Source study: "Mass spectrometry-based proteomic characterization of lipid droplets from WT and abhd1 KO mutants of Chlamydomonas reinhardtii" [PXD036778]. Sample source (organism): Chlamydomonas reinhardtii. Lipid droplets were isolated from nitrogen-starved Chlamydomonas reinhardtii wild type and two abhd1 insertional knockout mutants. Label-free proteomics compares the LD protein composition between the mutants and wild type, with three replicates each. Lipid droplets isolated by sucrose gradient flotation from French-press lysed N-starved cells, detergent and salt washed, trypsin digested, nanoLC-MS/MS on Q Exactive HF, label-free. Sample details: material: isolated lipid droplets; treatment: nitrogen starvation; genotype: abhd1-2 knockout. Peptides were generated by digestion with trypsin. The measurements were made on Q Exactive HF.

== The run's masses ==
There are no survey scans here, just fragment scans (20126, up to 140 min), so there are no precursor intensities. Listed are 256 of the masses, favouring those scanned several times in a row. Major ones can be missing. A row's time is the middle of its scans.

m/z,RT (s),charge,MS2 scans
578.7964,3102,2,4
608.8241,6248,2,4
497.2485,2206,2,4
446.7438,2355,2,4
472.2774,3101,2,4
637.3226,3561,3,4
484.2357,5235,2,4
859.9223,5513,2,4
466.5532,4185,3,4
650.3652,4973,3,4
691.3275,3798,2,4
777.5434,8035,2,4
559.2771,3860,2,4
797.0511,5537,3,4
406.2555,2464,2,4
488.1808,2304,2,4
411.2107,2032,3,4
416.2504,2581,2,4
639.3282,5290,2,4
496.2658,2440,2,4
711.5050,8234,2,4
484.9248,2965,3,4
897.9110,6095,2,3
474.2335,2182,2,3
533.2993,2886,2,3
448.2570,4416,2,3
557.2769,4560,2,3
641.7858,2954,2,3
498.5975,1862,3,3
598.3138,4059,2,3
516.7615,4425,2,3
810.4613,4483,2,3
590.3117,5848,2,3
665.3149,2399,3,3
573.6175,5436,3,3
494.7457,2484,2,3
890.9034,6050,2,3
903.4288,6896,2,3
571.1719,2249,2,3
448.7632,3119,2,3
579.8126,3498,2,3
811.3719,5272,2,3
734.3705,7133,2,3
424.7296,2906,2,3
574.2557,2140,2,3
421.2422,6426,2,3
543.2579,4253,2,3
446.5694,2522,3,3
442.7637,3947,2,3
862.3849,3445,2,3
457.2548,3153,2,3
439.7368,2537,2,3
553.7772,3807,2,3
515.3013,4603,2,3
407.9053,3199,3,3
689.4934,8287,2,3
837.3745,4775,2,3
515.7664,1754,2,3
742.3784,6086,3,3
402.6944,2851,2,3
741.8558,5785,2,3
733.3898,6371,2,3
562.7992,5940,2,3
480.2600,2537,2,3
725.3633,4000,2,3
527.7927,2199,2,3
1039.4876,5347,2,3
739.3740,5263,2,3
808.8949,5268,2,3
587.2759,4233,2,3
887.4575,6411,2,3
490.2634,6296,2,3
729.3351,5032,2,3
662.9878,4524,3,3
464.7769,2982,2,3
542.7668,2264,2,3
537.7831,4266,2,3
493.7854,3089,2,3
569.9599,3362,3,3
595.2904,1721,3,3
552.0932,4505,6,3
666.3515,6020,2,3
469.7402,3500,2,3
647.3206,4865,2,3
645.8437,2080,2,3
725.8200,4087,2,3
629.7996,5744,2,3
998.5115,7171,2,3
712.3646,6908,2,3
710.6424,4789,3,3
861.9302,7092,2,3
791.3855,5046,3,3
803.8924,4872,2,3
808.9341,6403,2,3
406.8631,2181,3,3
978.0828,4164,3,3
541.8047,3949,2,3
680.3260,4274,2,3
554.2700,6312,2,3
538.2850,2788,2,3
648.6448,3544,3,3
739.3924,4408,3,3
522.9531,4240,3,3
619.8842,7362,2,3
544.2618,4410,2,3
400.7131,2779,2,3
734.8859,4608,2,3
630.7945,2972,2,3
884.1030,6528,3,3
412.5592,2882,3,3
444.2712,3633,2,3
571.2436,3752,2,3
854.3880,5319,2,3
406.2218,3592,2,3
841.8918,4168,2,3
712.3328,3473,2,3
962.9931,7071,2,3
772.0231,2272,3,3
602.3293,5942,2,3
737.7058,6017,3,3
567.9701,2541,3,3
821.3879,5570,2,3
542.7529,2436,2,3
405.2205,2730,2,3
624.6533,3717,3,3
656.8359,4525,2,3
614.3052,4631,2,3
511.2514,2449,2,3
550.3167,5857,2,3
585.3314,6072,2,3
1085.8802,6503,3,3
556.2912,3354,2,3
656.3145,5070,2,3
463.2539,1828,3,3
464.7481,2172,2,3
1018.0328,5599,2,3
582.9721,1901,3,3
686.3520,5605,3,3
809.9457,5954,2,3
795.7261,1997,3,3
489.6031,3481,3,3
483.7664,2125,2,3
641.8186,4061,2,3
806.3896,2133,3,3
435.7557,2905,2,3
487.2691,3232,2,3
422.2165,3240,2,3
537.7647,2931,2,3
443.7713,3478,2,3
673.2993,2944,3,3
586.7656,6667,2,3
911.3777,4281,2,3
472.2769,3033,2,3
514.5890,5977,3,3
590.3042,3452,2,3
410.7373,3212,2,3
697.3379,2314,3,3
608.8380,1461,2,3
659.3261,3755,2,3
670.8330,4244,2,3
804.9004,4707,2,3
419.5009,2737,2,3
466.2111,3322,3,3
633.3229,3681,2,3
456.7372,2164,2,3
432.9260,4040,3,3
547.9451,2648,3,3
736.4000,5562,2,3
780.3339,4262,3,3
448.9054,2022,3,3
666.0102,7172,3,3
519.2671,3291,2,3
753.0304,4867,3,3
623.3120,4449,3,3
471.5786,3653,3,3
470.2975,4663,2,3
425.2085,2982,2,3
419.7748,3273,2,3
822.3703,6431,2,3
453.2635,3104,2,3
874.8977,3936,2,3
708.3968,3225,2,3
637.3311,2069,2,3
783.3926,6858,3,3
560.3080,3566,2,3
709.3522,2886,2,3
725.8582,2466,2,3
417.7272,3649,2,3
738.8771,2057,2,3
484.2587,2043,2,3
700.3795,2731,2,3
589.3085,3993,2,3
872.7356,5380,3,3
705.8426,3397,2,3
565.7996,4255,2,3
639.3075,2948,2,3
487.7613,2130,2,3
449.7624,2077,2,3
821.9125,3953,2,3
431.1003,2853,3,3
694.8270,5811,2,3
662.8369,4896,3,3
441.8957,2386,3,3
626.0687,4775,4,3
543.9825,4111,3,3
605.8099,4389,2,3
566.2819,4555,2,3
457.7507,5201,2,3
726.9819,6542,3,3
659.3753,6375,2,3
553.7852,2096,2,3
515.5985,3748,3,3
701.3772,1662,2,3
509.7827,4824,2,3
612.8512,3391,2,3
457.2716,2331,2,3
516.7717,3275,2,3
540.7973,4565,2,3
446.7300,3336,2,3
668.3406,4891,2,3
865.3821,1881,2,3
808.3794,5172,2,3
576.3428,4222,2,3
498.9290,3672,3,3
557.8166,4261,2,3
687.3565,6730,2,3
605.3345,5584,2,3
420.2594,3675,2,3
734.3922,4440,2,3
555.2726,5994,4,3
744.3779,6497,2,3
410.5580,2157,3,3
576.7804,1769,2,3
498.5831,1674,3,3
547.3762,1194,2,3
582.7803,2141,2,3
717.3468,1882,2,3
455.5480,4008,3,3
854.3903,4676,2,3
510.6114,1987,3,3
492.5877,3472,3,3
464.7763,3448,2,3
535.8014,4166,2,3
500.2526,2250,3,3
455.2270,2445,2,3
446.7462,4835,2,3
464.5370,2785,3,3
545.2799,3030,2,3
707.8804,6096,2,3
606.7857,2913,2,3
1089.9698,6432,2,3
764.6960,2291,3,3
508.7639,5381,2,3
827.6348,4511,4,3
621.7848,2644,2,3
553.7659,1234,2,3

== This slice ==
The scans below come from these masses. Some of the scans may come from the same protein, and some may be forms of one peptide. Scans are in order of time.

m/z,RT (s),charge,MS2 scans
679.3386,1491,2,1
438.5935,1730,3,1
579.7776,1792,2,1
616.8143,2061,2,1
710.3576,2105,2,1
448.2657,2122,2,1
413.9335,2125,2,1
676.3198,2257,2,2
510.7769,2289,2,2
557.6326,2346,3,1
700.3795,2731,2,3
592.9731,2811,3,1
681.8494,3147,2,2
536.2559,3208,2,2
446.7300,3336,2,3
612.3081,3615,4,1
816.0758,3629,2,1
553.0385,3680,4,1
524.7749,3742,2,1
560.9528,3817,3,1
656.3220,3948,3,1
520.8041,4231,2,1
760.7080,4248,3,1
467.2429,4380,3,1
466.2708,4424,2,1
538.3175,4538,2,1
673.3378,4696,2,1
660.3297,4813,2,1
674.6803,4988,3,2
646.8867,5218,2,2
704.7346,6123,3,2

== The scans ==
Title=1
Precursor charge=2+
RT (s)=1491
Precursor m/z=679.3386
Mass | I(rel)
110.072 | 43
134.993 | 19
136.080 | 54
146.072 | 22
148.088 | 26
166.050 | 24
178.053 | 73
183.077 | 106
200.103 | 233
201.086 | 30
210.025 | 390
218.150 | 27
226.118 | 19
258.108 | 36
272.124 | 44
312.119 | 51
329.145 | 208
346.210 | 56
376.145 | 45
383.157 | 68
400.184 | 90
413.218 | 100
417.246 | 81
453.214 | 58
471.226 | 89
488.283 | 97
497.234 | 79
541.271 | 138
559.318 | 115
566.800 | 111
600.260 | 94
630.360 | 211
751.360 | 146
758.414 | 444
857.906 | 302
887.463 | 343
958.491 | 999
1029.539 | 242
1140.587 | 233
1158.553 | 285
Fragment ions: 218.15 y2 | 346.21 y3 | 417.25 y4 | 488.28 y5 | 559.32 y6 | 630.36 y7 | 758.41 y9 | 887.46 y10 | 958.49 y11 | 1029.54 y12 | 1158.55 y13 | 200.10 b2 | 329.15 b3 | 400.18 b4 | 471.23 b5 | 600.26 b6 | 1140.59 y13-H2O | 183.08 b2-NH3 | 312.12 b3-NH3 | 383.16 b4-NH3 | 453.21 b5-H2O | 201.09 internal-EA | 258.11 internal-QE | 272.12 internal-EAA
What it could be:
- AQEAAEGAAAAAQAK - 0.99
From: ADP-ribosylglycohydrolase (CHLRE_11g477950v5, A0A2K3D8I0)

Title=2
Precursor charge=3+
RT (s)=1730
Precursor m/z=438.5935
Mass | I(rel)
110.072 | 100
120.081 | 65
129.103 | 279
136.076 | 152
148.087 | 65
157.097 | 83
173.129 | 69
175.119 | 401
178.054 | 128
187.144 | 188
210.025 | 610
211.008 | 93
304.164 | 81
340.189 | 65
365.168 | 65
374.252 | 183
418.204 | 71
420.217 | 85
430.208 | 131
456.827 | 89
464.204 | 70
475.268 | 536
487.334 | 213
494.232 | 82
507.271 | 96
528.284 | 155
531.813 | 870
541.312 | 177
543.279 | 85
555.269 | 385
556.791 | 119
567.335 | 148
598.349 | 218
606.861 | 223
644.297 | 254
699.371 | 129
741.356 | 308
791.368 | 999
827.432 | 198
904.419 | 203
Fragment ions: 175.12 y1 | 374.25 y3 | 487.33 y4 | 606.86 y11++ | 430.21 b4 | 543.28 b5 | 699.37 b7 | 827.43 b8 | 598.35 y11-NH3++
What it could be:
- TGDRLVGQIAKR - 0.99
From: Uncharacterized protein (CHLRE_06g250100v5, A8HYV3)

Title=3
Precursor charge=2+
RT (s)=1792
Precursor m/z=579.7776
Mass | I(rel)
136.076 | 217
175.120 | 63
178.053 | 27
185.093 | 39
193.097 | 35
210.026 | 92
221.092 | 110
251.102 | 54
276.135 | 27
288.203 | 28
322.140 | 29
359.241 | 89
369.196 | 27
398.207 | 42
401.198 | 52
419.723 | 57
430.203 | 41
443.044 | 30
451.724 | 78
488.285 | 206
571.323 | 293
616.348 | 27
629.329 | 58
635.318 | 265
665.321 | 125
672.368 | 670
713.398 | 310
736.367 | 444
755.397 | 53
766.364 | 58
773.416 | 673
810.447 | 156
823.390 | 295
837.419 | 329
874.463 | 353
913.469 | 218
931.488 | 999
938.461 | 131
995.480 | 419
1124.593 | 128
Fragment ions: 175.12 y1 | 288.20 y2 | 359.24 y3 | 488.29 y4 | 635.32 y5 | 736.37 y6 | 837.42 y7 | 938.46 y8 | 995.48 y9 | 221.09 b2 | 322.14 b3 | 571.32 y5-CH4SO | 672.37 y6-CH4SO | 773.42 y7-CH4SO | 874.46 y8-CH4SO | 931.49 y9-CH4SO | 193.10 a2 | 136.08 imm Y
What it could be:
- YGTTTM(+15.99)EALR - 0.99
From: Uncharacterized protein (CHLRE_11g467535v5, A8JF47)

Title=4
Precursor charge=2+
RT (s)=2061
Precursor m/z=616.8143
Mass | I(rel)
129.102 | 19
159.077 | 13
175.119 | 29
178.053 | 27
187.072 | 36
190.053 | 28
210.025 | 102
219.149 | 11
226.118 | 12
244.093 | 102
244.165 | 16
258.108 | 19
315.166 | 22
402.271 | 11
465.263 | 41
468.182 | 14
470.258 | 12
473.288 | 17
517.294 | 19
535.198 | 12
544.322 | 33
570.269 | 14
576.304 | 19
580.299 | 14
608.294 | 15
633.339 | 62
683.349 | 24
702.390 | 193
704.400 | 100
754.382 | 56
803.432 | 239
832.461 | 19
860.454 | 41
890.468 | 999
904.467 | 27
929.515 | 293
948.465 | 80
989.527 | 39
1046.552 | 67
Fragment ions: 175.12 y1 | 473.29 y5 | 544.32 y6 | 702.39 y8 | 803.43 y9 | 890.47 y10 | 989.53 y11 | 1046.55 y12 | 187.07 b2 | 244.09 b3 | 159.08 a2 | 608.29 p-NH3++ | 315.17 internal-AGVS
What it could be:
- DAGVSTSAAAGGIR - 0.99
From: Uncharacterized protein (CHLRE_04g217933v5, A0A2K3DTG8)

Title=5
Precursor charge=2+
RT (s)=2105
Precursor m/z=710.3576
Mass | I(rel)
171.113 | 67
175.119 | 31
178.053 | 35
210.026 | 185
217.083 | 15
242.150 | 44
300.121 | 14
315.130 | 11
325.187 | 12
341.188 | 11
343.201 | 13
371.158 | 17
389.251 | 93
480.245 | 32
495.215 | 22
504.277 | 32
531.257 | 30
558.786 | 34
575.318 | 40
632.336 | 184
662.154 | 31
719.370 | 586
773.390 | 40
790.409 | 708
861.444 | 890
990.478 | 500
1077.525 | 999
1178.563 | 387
Fragment ions: 175.12 y1 | 389.25 y3 | 504.28 y4 | 575.32 y5 | 632.34 y6 | 719.37 y7 | 790.41 y8 | 861.44 y9 | 990.48 y10 | 1077.53 y11 | 1178.56 y12 | 171.11 b2 | 242.15 b3 | 343.20 b4 | 773.39 y8-NH3 | 325.19 b4-H2O | 217.08 internal-SE
What it could be:
- VAATSEAASGADTLR - 0.99
From: AAA+ ATPase domain-containing protein (CHLRE_07g352350v5, A0A2K3DLF7)

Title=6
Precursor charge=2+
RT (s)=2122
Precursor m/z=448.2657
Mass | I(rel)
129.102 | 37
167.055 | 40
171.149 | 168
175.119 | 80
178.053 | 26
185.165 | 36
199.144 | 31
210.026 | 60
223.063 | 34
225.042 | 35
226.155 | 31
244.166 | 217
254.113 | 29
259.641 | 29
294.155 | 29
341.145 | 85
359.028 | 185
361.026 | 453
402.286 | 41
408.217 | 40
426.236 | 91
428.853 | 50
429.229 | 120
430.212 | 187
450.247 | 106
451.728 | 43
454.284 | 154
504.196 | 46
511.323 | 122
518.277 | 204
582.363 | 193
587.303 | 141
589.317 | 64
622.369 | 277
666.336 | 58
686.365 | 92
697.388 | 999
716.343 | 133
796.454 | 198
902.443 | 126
Fragment ions: 244.17 y2 | 511.32 y5 | 582.36 y6 | 697.39 y7 | 796.45 y8 | 199.14 b2 | 129.10 y1-H2O | 226.16 y2-H2O | 171.15 a2 | 341.15 internal-DAGP
What it could be:
- VVDAGPLPK - 0.99
From: Phosphodiesterase (CHLRE_13g603000v5, A0A2K3D180)

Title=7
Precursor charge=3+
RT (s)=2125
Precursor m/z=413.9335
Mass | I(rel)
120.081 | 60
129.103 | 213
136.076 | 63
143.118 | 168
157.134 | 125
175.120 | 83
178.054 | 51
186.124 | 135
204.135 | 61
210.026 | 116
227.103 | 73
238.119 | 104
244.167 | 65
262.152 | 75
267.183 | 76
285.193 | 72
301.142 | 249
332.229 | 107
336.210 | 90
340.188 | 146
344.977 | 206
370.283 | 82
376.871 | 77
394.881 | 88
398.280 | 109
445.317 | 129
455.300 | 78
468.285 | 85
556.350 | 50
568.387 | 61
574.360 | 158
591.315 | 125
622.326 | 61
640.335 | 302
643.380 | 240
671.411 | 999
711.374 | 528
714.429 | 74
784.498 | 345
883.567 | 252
Fragment ions: 204.14 y2 | 332.23 y3 | 445.32 y4 | 574.36 y5 | 671.41 y6 | 336.21 y6++ | 784.50 y7 | 883.57 y8 | 455.30 b5 | 568.39 b6 | 129.10 y1-H2O | 186.12 y2-H2O | 556.35 y5-H2O | 143.12 a2 | 227.10 internal-PE | 285.19 internal-VGK | 340.19 internal-LPE | 398.28 internal-GKVL | 468.29 internal-PELK
What it could be:
- AVGKVLPELKGK selected as M+1 - 0.99
From: Glyceraldehyde-3-phosphate dehydrogenase, cytosolic (GAPC, P49644)

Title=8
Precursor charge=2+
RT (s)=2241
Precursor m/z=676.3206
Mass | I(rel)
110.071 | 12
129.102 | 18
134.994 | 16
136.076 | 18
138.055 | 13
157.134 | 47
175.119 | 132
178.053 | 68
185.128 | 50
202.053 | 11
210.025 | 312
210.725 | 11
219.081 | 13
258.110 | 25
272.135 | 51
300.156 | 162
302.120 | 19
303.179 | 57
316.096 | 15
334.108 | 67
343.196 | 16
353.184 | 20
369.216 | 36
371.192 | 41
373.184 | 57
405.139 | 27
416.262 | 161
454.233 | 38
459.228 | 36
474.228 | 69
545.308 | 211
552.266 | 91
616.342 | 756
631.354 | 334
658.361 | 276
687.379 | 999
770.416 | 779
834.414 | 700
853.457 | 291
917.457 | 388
Fragment ions: 175.12 y1 | 303.18 y2 | 416.26 y3 | 545.31 y4 | 616.34 y5 | 687.38 y6 | 834.41 y7 | 185.13 b2 | 300.16 b3 | 371.19 b4 | 770.42 y7-CH4SO | 917.46 y8-CH4SO | 353.18 b4-H2O | 454.23 b5-CH4SO | 157.13 a2 | 343.20 a4 | 219.08 internal-AM(+15.99) | 258.11 internal-ADA | 334.11 internal-DAM(+15.99)
What it could be:
- LADAM(+15.99)M(+15.99)AAELQR - 0.99
From: Uncharacterized protein (CHLRE_08g375350v5, A0A2K3DHN3)

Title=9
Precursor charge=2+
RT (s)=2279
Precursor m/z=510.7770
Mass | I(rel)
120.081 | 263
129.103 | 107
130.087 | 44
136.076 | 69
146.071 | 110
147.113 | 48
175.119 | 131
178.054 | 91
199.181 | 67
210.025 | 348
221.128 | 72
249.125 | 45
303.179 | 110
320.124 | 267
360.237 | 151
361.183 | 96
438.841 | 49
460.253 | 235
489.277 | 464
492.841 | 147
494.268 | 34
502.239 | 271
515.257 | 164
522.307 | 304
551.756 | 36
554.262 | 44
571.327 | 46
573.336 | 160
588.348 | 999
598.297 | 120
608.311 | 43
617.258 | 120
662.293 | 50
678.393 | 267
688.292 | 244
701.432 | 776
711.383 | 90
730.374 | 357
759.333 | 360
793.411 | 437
Fragment ions: 147.11 y1 | 360.24 y3 | 489.28 y4 | 588.35 y5 | 701.43 y6 | 320.12 b3 | 129.10 y1-H2O | 130.09 y1-NH3 | 120.08 imm F
What it could be:
- DGFLVEGRK - 0.99
From: Glyceraldehyde-3-phosphate dehydrogenase, cytosolic (GAPC, P49644)

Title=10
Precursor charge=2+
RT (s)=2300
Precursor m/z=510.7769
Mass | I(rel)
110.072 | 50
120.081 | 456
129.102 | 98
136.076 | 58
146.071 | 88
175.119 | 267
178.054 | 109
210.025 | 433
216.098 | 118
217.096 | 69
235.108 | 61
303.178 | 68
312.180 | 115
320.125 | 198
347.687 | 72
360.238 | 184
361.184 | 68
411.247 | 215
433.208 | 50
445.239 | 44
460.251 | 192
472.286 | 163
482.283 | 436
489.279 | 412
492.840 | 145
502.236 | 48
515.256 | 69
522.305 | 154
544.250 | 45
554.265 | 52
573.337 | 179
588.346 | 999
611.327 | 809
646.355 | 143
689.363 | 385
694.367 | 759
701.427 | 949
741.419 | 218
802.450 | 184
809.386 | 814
The same precursor as scan 9 and at about the same time. The peaks in common include that scan's b3, y3, y4, y5 and y6.
Fragment ions: 360.24 y3 | 489.28 y4 | 588.35 y5 | 701.43 y6 | 320.13 b3 | 433.21 b4 | 129.10 y1-H2O | 120.08 imm F
What it could be:
- DGFLVEGRK - 0.95
From: Glyceraldehyde-3-phosphate dehydrogenase, cytosolic (GAPC, P49644)

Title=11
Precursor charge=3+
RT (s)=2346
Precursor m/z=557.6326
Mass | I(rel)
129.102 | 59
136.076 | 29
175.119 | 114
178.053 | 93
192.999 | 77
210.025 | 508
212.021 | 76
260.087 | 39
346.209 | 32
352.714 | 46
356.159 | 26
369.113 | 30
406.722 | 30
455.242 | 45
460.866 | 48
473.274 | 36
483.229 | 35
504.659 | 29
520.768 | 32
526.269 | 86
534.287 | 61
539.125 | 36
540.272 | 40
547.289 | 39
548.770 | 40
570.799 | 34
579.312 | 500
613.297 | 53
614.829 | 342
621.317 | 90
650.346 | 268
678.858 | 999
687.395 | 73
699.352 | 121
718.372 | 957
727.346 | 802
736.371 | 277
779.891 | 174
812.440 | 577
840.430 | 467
Fragment ions: 346.21 y4 | 534.29 y6 | 621.32 y7 | 718.37 y8 | 613.30 b7 | 727.35 b8 | 840.43 b9 | 129.10 y1-H2O | 699.35 a8 | 812.44 a9
What it could be:
- GGRAVN(+0.98)GNIIPSSTGAAK - 0.75
- GGRAVNGN(+0.98)IIPSSTGAAK - 0.05
- another sequence or form - 0.20
Localization is not certain.
From: Glyceraldehyde-3-phosphate dehydrogenase, cytosolic (GAPC, P49644), if the peptide is right

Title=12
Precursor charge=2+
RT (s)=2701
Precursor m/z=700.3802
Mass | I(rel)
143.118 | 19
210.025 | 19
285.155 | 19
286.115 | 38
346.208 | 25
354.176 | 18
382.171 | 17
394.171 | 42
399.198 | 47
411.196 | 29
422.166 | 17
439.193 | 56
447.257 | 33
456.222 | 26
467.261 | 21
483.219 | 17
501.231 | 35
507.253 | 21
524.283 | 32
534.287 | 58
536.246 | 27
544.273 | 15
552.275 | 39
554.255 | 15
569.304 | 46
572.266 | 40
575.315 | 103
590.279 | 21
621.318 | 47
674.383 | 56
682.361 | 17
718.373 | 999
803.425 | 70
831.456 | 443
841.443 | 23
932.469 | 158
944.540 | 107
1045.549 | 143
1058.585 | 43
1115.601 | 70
Fragment ions: 346.21 y4 | 447.26 y5 | 534.29 y6 | 621.32 y7 | 718.37 y8 | 831.46 y9 | 944.54 y10 | 1058.59 y11 | 1115.60 y12 | 285.16 b3 | 456.22 b5 | 569.30 b6 | 439.19 b5-NH3 | 552.28 b6-NH3 | 143.12 a2 | 286.12 internal-NGN | 399.20 internal-NGNI | 501.23 internal-PSSTGA
What it could be:
- AVNGNIIPSSTGAAK - 0.99
From: Glyceraldehyde-3-phosphate dehydrogenase, cytosolic (GAPC, P49644)

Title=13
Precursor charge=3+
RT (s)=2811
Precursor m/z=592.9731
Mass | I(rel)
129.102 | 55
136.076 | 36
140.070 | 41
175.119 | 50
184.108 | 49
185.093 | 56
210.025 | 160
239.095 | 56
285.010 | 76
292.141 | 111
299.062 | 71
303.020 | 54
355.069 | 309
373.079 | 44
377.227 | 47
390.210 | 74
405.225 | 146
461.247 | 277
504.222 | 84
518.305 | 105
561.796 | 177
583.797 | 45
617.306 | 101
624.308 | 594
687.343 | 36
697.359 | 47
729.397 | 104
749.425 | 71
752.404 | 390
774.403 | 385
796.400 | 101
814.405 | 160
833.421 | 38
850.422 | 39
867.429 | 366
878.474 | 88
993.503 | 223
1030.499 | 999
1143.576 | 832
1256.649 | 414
Fragment ions: 175.12 y1 | 390.21 y3 | 461.25 y4 | 624.31 y5 | 752.40 y6 | 867.43 y7 | 1030.50 y8 | 1143.58 y9 | 1256.65 y10 | 697.36 y11++ | 774.40 y13++ | 504.22 b5-NH3 | 617.31 b6-NH3 | 729.40 b7-H2O | 292.14 internal-PGH | 405.23 internal-PGHL | 518.31 internal-PGHLI | 136.08 imm Y
What it could be:
- QTPGHLIYDKYASQR - 0.99
From: Phosphodiesterase (CHLRE_13g603000v5, A0A2K3D180)

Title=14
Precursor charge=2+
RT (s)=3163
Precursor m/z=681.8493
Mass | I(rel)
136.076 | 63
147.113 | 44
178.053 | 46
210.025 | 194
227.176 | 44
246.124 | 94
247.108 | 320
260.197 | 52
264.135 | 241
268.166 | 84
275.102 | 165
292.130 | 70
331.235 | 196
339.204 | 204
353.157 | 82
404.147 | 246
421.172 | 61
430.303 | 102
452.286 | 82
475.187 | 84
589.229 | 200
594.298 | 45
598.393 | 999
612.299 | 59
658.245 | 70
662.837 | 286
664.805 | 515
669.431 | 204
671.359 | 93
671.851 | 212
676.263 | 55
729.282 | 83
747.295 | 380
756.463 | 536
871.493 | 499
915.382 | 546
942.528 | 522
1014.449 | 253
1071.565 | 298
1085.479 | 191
Fragment ions: 147.11 y1 | 260.20 y2 | 331.24 y3 | 430.30 y4 | 598.39 y6 | 669.43 y7 | 756.46 y8 | 871.49 y9 | 942.53 y10 | 1071.57 y11 | 292.13 b2 | 421.17 b3 | 275.10 b2-NH3 | 404.15 b3-NH3 | 475.19 b4-NH3 | 589.23 b5-H2O | 676.26 b6-H2O | 747.30 b7-H2O | 915.38 b9-H2O | 1014.45 b10-H2O | 264.14 a2 | 268.17 internal-PAV | 339.20 internal-APAV | 452.29 internal-PAVAL | 136.08 imm Y
What it could be:
- QYEADSAPAVALK - 0.99
From: Photosystem I reaction center subunit III, chloroplastic (PSAF, P12356)

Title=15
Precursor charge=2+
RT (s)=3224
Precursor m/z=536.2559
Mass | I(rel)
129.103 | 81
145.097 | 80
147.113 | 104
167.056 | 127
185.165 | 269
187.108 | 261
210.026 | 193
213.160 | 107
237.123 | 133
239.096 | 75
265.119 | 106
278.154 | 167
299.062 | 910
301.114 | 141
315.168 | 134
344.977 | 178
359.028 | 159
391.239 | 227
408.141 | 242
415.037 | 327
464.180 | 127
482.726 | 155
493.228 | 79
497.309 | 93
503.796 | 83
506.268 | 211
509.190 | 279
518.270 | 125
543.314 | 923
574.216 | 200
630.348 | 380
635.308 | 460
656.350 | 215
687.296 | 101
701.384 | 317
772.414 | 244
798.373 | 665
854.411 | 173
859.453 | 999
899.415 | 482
Fragment ions: 147.11 y1 | 278.15 y2 | 391.24 y3 | 506.27 y4 | 635.31 y5 | 798.37 y6 | 899.42 y7 | 129.10 y1-H2O | 145.10 a2 | 408.14 internal-YED | 509.19 internal-TYED
What it could be:
- ATTYEDIMK - 0.99
From: Glyceraldehyde-3-phosphate dehydrogenase, cytosolic (GAPC, P49644)

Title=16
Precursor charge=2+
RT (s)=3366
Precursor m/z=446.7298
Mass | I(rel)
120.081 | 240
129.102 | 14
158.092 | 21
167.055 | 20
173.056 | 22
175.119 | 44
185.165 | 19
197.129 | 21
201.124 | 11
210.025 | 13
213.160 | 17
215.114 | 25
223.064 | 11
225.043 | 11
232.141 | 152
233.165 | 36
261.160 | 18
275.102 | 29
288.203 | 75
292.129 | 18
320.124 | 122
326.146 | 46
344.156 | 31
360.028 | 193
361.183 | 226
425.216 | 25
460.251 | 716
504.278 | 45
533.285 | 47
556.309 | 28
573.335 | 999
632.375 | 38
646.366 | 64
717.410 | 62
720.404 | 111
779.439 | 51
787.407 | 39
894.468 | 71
Compared with scan 10, the neutral mass is about 128.09 Da lighter. Recurring here: scan 10's b3. Moved by the same mass: scan 10's y3 to 232.14 (y2 here), y4 to 361.18 (y3 here), y5 to 460.25 (y4 here), y6 to 573.34 (y5 here).
Fragment ions: 175.12 y1 | 232.14 y2 | 361.18 y3 | 460.25 y4 | 573.34 y5 | 720.40 y6 | 173.06 b2 | 320.12 b3 | 158.09 y1-NH3 | 215.11 y2-NH3 | 344.16 y3-NH3 | 556.31 y5-NH3 | 292.13 a3 | 185.17 internal-LV-CO | 213.16 internal-LV | 233.17 internal-FL-CO | 261.16 internal-FL | 120.08 imm F
What it could be:
- DGFLVEGR - 0.99
From: Glyceraldehyde-3-phosphate dehydrogenase, cytosolic (GAPC, P49644)

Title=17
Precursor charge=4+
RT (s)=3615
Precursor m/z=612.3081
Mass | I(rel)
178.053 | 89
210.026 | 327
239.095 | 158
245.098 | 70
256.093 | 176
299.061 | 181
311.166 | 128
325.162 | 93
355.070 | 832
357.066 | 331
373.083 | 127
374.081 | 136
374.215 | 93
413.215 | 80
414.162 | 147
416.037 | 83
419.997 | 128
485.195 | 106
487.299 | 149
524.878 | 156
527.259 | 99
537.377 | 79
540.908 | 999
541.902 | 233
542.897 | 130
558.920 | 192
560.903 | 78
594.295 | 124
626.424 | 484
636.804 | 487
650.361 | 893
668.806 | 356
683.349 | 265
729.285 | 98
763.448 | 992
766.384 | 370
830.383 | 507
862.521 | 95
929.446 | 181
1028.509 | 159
Fragment ions: 413.22 y3 | 527.26 y4 | 683.35 y6 | 830.38 y7 | 929.45 y8 | 668.81 y11++ | 626.42 b6 | 766.38 y7-CH4SO | 636.80 y11-CH4SO++ | 537.38 b5-H2O
What it could be:
- KVIITAPSNDAPM(+15.99)YVM(+15.99)GVNHEK - 0.90
From: Glyceraldehyde-3-phosphate dehydrogenase, cytosolic (GAPC, P49644)

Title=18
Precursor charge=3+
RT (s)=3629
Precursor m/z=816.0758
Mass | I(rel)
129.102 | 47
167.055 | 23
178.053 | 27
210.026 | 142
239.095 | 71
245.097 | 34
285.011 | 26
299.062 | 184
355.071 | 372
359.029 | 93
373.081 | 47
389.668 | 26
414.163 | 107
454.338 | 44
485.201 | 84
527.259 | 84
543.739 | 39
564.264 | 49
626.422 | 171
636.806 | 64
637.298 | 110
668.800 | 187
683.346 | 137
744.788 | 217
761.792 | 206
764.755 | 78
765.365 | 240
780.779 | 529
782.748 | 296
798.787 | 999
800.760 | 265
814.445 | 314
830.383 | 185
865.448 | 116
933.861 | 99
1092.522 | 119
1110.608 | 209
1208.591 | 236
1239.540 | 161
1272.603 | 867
The same neutral mass as scan 17, at another charge and at about the same time. Shared peaks include that scan's b6, y4, y6, y7 and y11++.
Fragment ions: 527.26 y4 | 683.35 y6 | 830.38 y7 | 1092.52 y9 | 1239.54 y10 | 668.80 y11++ | 454.34 b4 | 626.42 b6 | 1110.61 b11 | 129.10 y1-H2O | 865.45 y8-CH4SO | 1272.60 y11-CH4SO | 636.81 y11-CH4SO++
What it could be:
- KVIITAPSNDAPM(+15.99)YVM(+15.99)GVNHEK - 0.90
From: Glyceraldehyde-3-phosphate dehydrogenase, cytosolic (GAPC, P49644)

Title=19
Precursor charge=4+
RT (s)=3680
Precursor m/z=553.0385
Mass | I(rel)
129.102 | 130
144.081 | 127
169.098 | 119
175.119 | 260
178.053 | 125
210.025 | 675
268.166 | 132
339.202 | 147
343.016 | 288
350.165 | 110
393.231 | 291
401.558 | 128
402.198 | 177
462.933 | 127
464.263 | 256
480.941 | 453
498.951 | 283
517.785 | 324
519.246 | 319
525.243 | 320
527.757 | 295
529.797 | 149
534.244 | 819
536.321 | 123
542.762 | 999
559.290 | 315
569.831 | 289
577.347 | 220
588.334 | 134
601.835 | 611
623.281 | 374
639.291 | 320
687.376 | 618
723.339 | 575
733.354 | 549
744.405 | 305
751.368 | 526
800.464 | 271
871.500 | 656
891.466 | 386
Fragment ions: 175.12 y1 | 623.28 y5 | 751.37 y6 | 517.79 y9++ | 601.84 y11++ | 401.56 y11+++ | 559.29 y16+++ | 534.24 y4-H2O | 687.38 y6-CH4SO | 733.35 y6-H2O | 800.46 y7-CH4SO | 871.50 y8-CH4SO | 569.83 y11-CH4SO++ | 268.17 internal-PAV | 339.20 internal-APAV
What it could be:
- LKQYEADSAPAVALKATM(+15.99)ER selected as M+1 - 0.80
- another sequence or form - 0.20
From: Photosystem I reaction center subunit III, chloroplastic (PSAF, P12356), if the peptide is right

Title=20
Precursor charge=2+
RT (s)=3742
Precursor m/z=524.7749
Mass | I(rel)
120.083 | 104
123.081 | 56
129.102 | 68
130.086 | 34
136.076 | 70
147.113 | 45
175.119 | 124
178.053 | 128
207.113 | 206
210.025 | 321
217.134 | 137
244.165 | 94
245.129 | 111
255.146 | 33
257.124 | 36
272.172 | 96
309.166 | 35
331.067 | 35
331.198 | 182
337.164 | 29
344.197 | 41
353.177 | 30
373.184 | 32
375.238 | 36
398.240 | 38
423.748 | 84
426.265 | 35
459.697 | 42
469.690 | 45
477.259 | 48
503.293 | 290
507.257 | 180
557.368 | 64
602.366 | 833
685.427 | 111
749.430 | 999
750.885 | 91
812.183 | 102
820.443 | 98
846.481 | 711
Fragment ions: 175.12 y1 | 375.24 y3 | 503.29 y4 | 602.37 y5 | 749.43 y6 | 846.48 y7 | 423.75 y7++ | 217.13 internal-PF-CO | 245.13 internal-PF | 344.20 internal-PFV | 120.08 imm F
What it could be:
- SDPFVQISR - 0.99
From: C2 domain-containing protein (CHLRE_03g170150v5, A0A2K3DX01)

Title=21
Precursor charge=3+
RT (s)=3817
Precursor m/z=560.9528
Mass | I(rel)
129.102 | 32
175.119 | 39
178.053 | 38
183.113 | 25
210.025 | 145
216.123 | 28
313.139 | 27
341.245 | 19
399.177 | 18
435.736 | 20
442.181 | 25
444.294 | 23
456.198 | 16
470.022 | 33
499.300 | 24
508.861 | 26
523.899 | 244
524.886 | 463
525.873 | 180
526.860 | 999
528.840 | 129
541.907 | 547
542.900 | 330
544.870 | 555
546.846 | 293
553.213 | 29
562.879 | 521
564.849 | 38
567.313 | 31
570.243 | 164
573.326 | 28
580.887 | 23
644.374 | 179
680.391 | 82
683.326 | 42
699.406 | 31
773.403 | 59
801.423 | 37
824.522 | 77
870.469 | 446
Fragment ions: 175.12 y1 | 444.29 y4 | 644.37 y6 | 870.47 y8 | 435.74 y8++ | 399.18 b3 | 570.24 b5 | 683.33 b6 | 553.21 b5-NH3
What it could be:
- NHFNGLQPEAEAVVR - 0.99
From: Sulfotransferase (CHLRE_08g358547v5, A0A2K3DG96)

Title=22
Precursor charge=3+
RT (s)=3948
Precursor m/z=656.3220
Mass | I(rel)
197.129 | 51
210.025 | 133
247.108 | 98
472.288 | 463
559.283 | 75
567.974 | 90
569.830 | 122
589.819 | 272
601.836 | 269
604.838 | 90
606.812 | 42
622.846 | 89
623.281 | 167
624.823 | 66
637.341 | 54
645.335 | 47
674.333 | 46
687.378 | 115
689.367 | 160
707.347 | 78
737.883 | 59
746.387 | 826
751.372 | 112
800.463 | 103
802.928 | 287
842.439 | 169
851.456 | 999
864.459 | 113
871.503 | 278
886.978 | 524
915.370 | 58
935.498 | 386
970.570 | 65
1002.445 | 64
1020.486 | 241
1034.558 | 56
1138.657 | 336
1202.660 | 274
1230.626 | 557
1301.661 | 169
Compared with scan 14, this peptide measures about 604.26 Da heavier. Shifted by that mass: that scan's y1 to 751.37 (y6 here), y2 to 864.46 (y7 here), y3 to 935.50 (y8 here), y4 to 1034.56 (y9 here), y6 to 1202.66 (y11 here).
Fragment ions: 623.28 y5 | 751.37 y6 | 864.46 y7 | 935.50 y8 | 1034.56 y9 | 1202.66 y11 | 601.84 y11++ | 637.34 y12++ | 559.28 y16+++ | 687.38 y6-CH4SO | 800.46 y7-CH4SO | 871.50 y8-CH4SO | 970.57 y9-CH4SO | 1138.66 y11-CH4SO | 569.83 y11-CH4SO++ | 915.37 b9-H2O
What it could be:
- QYEADSAPAVALKATM(+15.99)ER - 0.90
From: Photosystem I reaction center subunit III, chloroplastic (PSAF, P12356)

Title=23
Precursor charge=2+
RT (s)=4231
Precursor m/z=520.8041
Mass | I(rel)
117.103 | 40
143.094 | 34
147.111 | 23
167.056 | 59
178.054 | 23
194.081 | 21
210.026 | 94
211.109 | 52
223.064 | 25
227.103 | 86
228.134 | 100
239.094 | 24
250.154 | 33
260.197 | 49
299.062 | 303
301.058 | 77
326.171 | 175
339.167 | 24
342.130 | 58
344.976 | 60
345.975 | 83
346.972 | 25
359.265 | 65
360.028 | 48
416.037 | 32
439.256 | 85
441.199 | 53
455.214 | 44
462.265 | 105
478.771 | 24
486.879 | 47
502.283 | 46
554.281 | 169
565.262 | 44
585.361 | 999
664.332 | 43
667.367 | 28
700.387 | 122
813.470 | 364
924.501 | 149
Fragment ions: 147.11 y1 | 260.20 y2 | 359.27 y3 | 585.36 y5 | 700.39 y6 | 813.47 y7 | 228.13 b2 | 924.50 y8-NH3 | 462.27 y8-H2O++ | 211.11 b2-NH3 | 664.33 b6-H2O | 227.10 internal-PE | 326.17 internal-LDP | 342.13 internal-DPE | 439.26 internal-PEVL | 441.20 internal-DPEV | 455.21 internal-LDPE
What it could be:
- VQLDPEVLK - 0.99
From: AB hydrolase-1 domain-containing protein (CHLRE_12g532200v5, A0A2K3D4X5)

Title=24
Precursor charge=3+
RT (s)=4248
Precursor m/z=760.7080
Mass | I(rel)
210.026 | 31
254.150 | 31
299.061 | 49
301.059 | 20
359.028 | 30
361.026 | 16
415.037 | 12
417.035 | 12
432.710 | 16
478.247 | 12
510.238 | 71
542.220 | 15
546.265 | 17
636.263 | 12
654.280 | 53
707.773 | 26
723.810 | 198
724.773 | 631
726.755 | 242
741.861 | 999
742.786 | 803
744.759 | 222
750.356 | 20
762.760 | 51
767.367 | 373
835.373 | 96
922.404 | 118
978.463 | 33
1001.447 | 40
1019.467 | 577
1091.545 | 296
Fragment ions: 478.25 y4 | 835.37 y9 | 922.40 y10 | 1019.47 y11 | 510.24 y11++ | 654.28 b7 | 767.37 b8 | 432.71 b9++ | 1091.55 b12 | 546.27 b12++ | 1001.45 y11-H2O | 636.26 b7-H2O | 254.15 internal-PVG
What it could be:
- GHGDSSLLPVGAVAPSGGGADETTK - 0.90
From: AB hydrolase-1 domain-containing protein (CHLRE_12g532200v5, A0A2K3D4X5)

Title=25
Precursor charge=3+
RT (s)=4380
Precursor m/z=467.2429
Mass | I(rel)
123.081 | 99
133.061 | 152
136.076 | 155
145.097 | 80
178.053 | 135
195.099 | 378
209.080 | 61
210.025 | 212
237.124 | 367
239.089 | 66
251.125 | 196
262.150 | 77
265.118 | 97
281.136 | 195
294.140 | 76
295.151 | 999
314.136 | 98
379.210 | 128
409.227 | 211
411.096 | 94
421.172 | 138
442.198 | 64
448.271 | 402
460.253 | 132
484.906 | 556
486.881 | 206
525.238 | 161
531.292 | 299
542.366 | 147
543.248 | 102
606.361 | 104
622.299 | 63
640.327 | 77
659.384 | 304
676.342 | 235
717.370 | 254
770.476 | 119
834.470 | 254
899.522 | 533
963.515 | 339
Fragment ions: 606.36 y5 | 834.47 y7 | 963.52 y8 | 542.37 y5-CH4SO | 770.48 y7-CH4SO | 409.23 y7-NH3++ | 899.52 y8-CH4SO | 145.10 a2 | 136.08 imm Y
What it could be:
- ATTYEDIM(+15.99)KALK - 0.50
- another sequence or form - 0.50
From: Glyceraldehyde-3-phosphate dehydrogenase, cytosolic (GAPC, P49644), if the peptide is right

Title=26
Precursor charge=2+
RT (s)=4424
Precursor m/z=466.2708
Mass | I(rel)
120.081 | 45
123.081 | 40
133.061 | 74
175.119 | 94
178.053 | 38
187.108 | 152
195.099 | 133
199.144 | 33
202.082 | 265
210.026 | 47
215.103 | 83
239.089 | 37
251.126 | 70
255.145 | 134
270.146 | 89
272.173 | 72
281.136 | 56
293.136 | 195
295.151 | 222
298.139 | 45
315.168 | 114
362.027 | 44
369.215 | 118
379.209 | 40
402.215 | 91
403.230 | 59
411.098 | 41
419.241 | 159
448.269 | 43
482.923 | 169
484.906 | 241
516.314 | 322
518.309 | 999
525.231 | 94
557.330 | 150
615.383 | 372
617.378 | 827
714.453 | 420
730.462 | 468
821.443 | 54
Fragment ions: 175.12 y1 | 272.17 y2 | 419.24 y3 | 518.31 y4 | 617.38 y5 | 730.46 y6 | 202.08 b2 | 315.17 b3 | 255.15 y2-NH3 | 402.22 y3-NH3 | 298.14 b3-NH3 | 199.14 internal-VV | 120.08 imm F
What it could be:
- SNLVVFPR - 0.99
From: 60S ribosomal protein L13 (CHLRE_14g630100v5, A8IUV7)
Likely interfering peptide: DVVVLIDR (2+, m/z 464.78): 215.10 b2 | 403.23 y3 | 516.31 y4 | 615.38 y5 | 714.45 y6

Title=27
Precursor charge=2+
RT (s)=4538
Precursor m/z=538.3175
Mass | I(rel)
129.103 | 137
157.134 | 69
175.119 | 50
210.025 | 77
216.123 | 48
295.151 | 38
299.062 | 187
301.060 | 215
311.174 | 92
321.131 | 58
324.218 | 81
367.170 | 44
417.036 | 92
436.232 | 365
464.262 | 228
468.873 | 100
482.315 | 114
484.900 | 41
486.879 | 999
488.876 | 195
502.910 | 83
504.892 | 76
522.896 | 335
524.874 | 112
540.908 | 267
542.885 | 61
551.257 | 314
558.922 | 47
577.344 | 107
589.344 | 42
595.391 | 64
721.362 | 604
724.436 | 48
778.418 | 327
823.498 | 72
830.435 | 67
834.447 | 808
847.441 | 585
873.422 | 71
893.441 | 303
Fragment ions: 175.12 y1 | 436.23 y4 | 551.26 y5 | 721.36 y7 | 834.45 y8
What it could be:
- IKIGIN(+0.98)GFGR - 0.99
From: Glyceraldehyde-3-phosphate dehydrogenase, cytosolic (GAPC, P49644)

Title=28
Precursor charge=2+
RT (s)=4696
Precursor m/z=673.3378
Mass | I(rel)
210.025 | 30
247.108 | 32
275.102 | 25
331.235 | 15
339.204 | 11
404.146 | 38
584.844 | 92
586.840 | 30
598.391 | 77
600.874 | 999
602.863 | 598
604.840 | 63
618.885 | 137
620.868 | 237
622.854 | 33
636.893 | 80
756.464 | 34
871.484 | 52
Relative to scan 14, the neutral mass is about 17.02 Da lighter. Shared peaks include scan 14's y3, y6, y8 and y9. Shifted by that mass: scan 14's b2 to 275.10, b3 to 404.15.
Fragment ions: 331.24 y3 | 598.39 y6 | 756.46 y8 | 871.48 y9 | 275.10 b2 | 404.15 b3 | 247.11 a2
What it could be:
- (-17.03)-QYEADSAPAVALK - 0.90
From: Photosystem I reaction center subunit III, chloroplastic (PSAF, P12356)

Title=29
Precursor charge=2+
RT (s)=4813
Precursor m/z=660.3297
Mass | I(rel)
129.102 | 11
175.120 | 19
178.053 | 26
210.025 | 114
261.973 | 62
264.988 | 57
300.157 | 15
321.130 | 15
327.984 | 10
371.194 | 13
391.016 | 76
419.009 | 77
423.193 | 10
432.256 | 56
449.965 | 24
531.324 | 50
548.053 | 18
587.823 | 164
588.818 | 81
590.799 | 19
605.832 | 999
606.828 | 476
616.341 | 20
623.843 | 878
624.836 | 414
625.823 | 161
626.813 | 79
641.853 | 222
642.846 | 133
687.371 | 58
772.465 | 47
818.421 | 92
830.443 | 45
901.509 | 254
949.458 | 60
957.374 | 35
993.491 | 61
Compared with scan 8, the neutral mass is about 31.98 Da lighter. The peaks in common include scan 8's b3, b4, y1, y5 and y6.
Fragment ions: 175.12 y1 | 616.34 y5 | 687.37 y6 | 818.42 y7 | 949.46 y8 | 300.16 b3 | 371.19 b4
What it could be:
- LADAMMAAELQR - 0.90
From: Uncharacterized protein (CHLRE_08g375350v5, A0A2K3DHN3)

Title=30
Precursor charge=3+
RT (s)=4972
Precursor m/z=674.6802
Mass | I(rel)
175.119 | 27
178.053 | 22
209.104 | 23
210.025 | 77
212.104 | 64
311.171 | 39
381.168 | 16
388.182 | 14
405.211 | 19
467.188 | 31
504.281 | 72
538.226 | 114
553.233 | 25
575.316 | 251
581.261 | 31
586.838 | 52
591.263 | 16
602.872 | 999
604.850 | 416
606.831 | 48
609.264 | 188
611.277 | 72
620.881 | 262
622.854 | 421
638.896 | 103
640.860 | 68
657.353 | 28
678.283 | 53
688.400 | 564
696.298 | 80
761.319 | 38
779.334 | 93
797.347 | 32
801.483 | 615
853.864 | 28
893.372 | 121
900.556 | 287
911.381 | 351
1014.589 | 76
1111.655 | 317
Fragment ions: 175.12 y1 | 405.21 y3 | 504.28 y4 | 575.32 y5 | 688.40 y6 | 801.48 y7 | 900.56 y8 | 1014.59 y9 | 1111.66 y10 | 209.10 b2 | 467.19 b4 | 538.23 b5 | 609.26 b6 | 696.30 b7 | 797.35 b8 | 911.38 b9 | 611.28 b12++ | 388.18 y3-NH3 | 591.26 b6-H2O | 678.28 b7-H2O | 779.33 b8-H2O | 893.37 b9-H2O | 553.23 b11-NH3++ | 212.10 internal-NP | 311.17 internal-PNV
What it could be:
- HAEEAASTNPNVILAVTER - 0.99
From: AB hydrolase-1 domain-containing protein (CHLRE_12g532200v5, A0A2K3D4X5)

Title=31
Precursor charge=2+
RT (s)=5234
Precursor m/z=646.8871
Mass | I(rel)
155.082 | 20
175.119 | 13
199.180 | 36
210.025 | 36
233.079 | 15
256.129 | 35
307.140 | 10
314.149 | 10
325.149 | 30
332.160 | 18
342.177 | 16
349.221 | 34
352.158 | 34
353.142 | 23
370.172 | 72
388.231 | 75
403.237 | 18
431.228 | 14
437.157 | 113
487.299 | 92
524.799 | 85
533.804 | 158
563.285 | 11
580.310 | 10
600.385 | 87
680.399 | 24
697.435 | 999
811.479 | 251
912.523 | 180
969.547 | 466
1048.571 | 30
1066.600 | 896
Fragment ions: 175.12 y1 | 388.23 y4 | 487.30 y5 | 600.39 y6 | 697.44 y7 | 349.22 y7++ | 811.48 y8 | 912.52 y9 | 969.55 y10 | 1066.60 y11 | 533.80 y11++ | 524.80 y11-H2O++ | 199.18 a2 | 155.08 internal-PG | 256.13 internal-PGT | 370.17 internal-PGTN | 580.31 internal-PGTNPL
What it could be:
- LLPGTNPLVAAAR - 0.99
From: Uncharacterized protein (CHLRE_08g375350v5, A0A2K3DHN3)

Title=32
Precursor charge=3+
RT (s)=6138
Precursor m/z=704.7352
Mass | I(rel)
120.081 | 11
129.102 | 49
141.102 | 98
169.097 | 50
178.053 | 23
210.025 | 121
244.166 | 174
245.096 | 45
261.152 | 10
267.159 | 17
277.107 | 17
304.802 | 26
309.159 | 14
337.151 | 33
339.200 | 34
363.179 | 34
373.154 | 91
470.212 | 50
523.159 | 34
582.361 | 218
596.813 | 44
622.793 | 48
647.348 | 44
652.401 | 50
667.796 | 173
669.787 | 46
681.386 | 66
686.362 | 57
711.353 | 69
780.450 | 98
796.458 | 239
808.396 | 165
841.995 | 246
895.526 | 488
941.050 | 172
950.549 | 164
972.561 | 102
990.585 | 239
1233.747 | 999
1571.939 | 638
Against scan 6, this peptide measures about 1216.67 Da heavier. Shared peaks include scan 6's y2, y6 and y8.
Fragment ions: 244.17 y2 | 582.36 y6 | 796.46 y8 | 895.53 y9 | 1233.75 y12 | 1571.94 y15 | 972.56 y18++ | 169.10 b2 | 129.10 y1-H2O | 842.00 y16-NH3++ | 141.10 a2 | 245.10 internal-PM(+15.99) | 339.20 internal-PQL | 373.15 internal-PM(+15.99)Q | 652.40 internal-PLKVVD | 711.35 internal-PM(+15.99)QPQL
What it could be:
- APPM(+15.99)QPQLPLKVVDAGPLPK - 0.90
From: Phosphodiesterase (CHLRE_13g603000v5, A0A2K3D180)

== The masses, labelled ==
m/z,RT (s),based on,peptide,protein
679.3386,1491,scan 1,AQEAAEGAAAAAQAK,ADP-ribosylglycohydrolase (A0A2K3D8I0)
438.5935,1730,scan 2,TGDRLVGQIAKR,Uncharacterized protein (A8HYV3)
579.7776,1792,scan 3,YGTTTM(+15.99)EALR,Uncharacterized protein (A8JF47)
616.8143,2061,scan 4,DAGVSTSAAAGGIR,Uncharacterized protein (A0A2K3DTG8)
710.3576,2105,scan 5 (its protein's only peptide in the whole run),VAATSEAASGADTLR,AAA+ ATPase domain-containing protein (A0A2K3DLF7) (rests on one peptide)
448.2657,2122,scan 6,VVDAGPLPK,Phosphodiesterase (A0A2K3D180)
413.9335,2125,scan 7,AVGKVLPELKGK selected as M+1,GAPC
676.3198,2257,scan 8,LADAM(+15.99)M(+15.99)AAELQR,Uncharacterized protein (A0A2K3DHN3)
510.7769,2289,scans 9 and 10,DGFLVEGRK,GAPC
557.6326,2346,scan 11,GGRAVN(+0.98)GNIIPSSTGAAK (uncertain),"GAPC, if the peptide is right"
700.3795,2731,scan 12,AVNGNIIPSSTGAAK,GAPC
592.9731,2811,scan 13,QTPGHLIYDKYASQR,Phosphodiesterase (A0A2K3D180)
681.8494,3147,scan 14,QYEADSAPAVALK,PSAF
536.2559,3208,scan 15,ATTYEDIMK,GAPC
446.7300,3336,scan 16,DGFLVEGR,GAPC
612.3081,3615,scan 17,KVIITAPSNDAPM(+15.99)YVM(+15.99)GVNHEK,GAPC
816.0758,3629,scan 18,KVIITAPSNDAPM(+15.99)YVM(+15.99)GVNHEK,GAPC
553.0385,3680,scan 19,LKQYEADSAPAVALKATM(+15.99)ER selected as M+1 (uncertain),"PSAF, if the peptide is right"
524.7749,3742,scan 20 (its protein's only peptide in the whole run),SDPFVQISR,C2 domain-containing protein (A0A2K3DX01) (rests on one peptide)
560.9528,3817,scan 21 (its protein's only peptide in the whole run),NHFNGLQPEAEAVVR,Sulfotransferase (A0A2K3DG96) (rests on one peptide)
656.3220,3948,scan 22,QYEADSAPAVALKATM(+15.99)ER,PSAF
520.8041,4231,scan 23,VQLDPEVLK,AB hydrolase-1 domain-containing protein (A0A2K3D4X5)
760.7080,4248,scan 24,GHGDSSLLPVGAVAPSGGGADETTK,AB hydrolase-1 domain-containing protein (A0A2K3D4X5)
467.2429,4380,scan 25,ATTYEDIM(+15.99)KALK (only a guess),"GAPC, if the peptide is right"
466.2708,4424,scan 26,SNLVVFPR,60S ribosomal protein L13 (A8IUV7)
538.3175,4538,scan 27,IKIGIN(+0.98)GFGR,GAPC
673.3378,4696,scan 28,(-17.03)-QYEADSAPAVALK,PSAF
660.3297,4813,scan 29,LADAMMAAELQR,Uncharacterized protein (A0A2K3DHN3)
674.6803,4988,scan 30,HAEEAASTNPNVILAVTER,AB hydrolase-1 domain-containing protein (A0A2K3D4X5)
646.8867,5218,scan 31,LLPGTNPLVAAAR,Uncharacterized protein (A0A2K3DHN3)
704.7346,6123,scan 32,APPM(+15.99)QPQLPLKVVDAGPLPK,Phosphodiesterase (A0A2K3D180)

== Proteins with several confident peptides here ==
- Scans 6, 13 and 32: 3 peptides of Phosphodiesterase (CHLRE_13g603000v5, A0A2K3D180). These scans cover residues 87-101 and 462-481 of its 484 residues.
- Scans 7, 9, 10, 12, 15, 16, 17, 18 and 27: 7 peptides of Glyceraldehyde-3-phosphate dehydrogenase, cytosolic (GAPC, P49644). These scans cover residues 5-14, 66-74, 119-140, 203-229 and 254-262 of its 341 residues. Scans 11 and 25 may belong here too.
- Scans 8, 29 and 31: 2 peptides of Uncharacterized protein (CHLRE_08g375350v5, A0A2K3DHN3). These scans cover residues 22-34 and 296-307 of its 462 residues.
- Scans 14, 22 and 28: 2 peptides of Photosystem I reaction center subunit III, chloroplastic (PSAF, P12356). These scans cover residues 93-110 of its 227 residues. Scan 19 may belong here too.
- Scans 23, 24 and 30: 3 peptides of AB hydrolase-1 domain-containing protein (CHLRE_12g532200v5, A0A2K3D4X5). These scans cover residues 20-44, 231-239 and 420-438 of its 668 residues.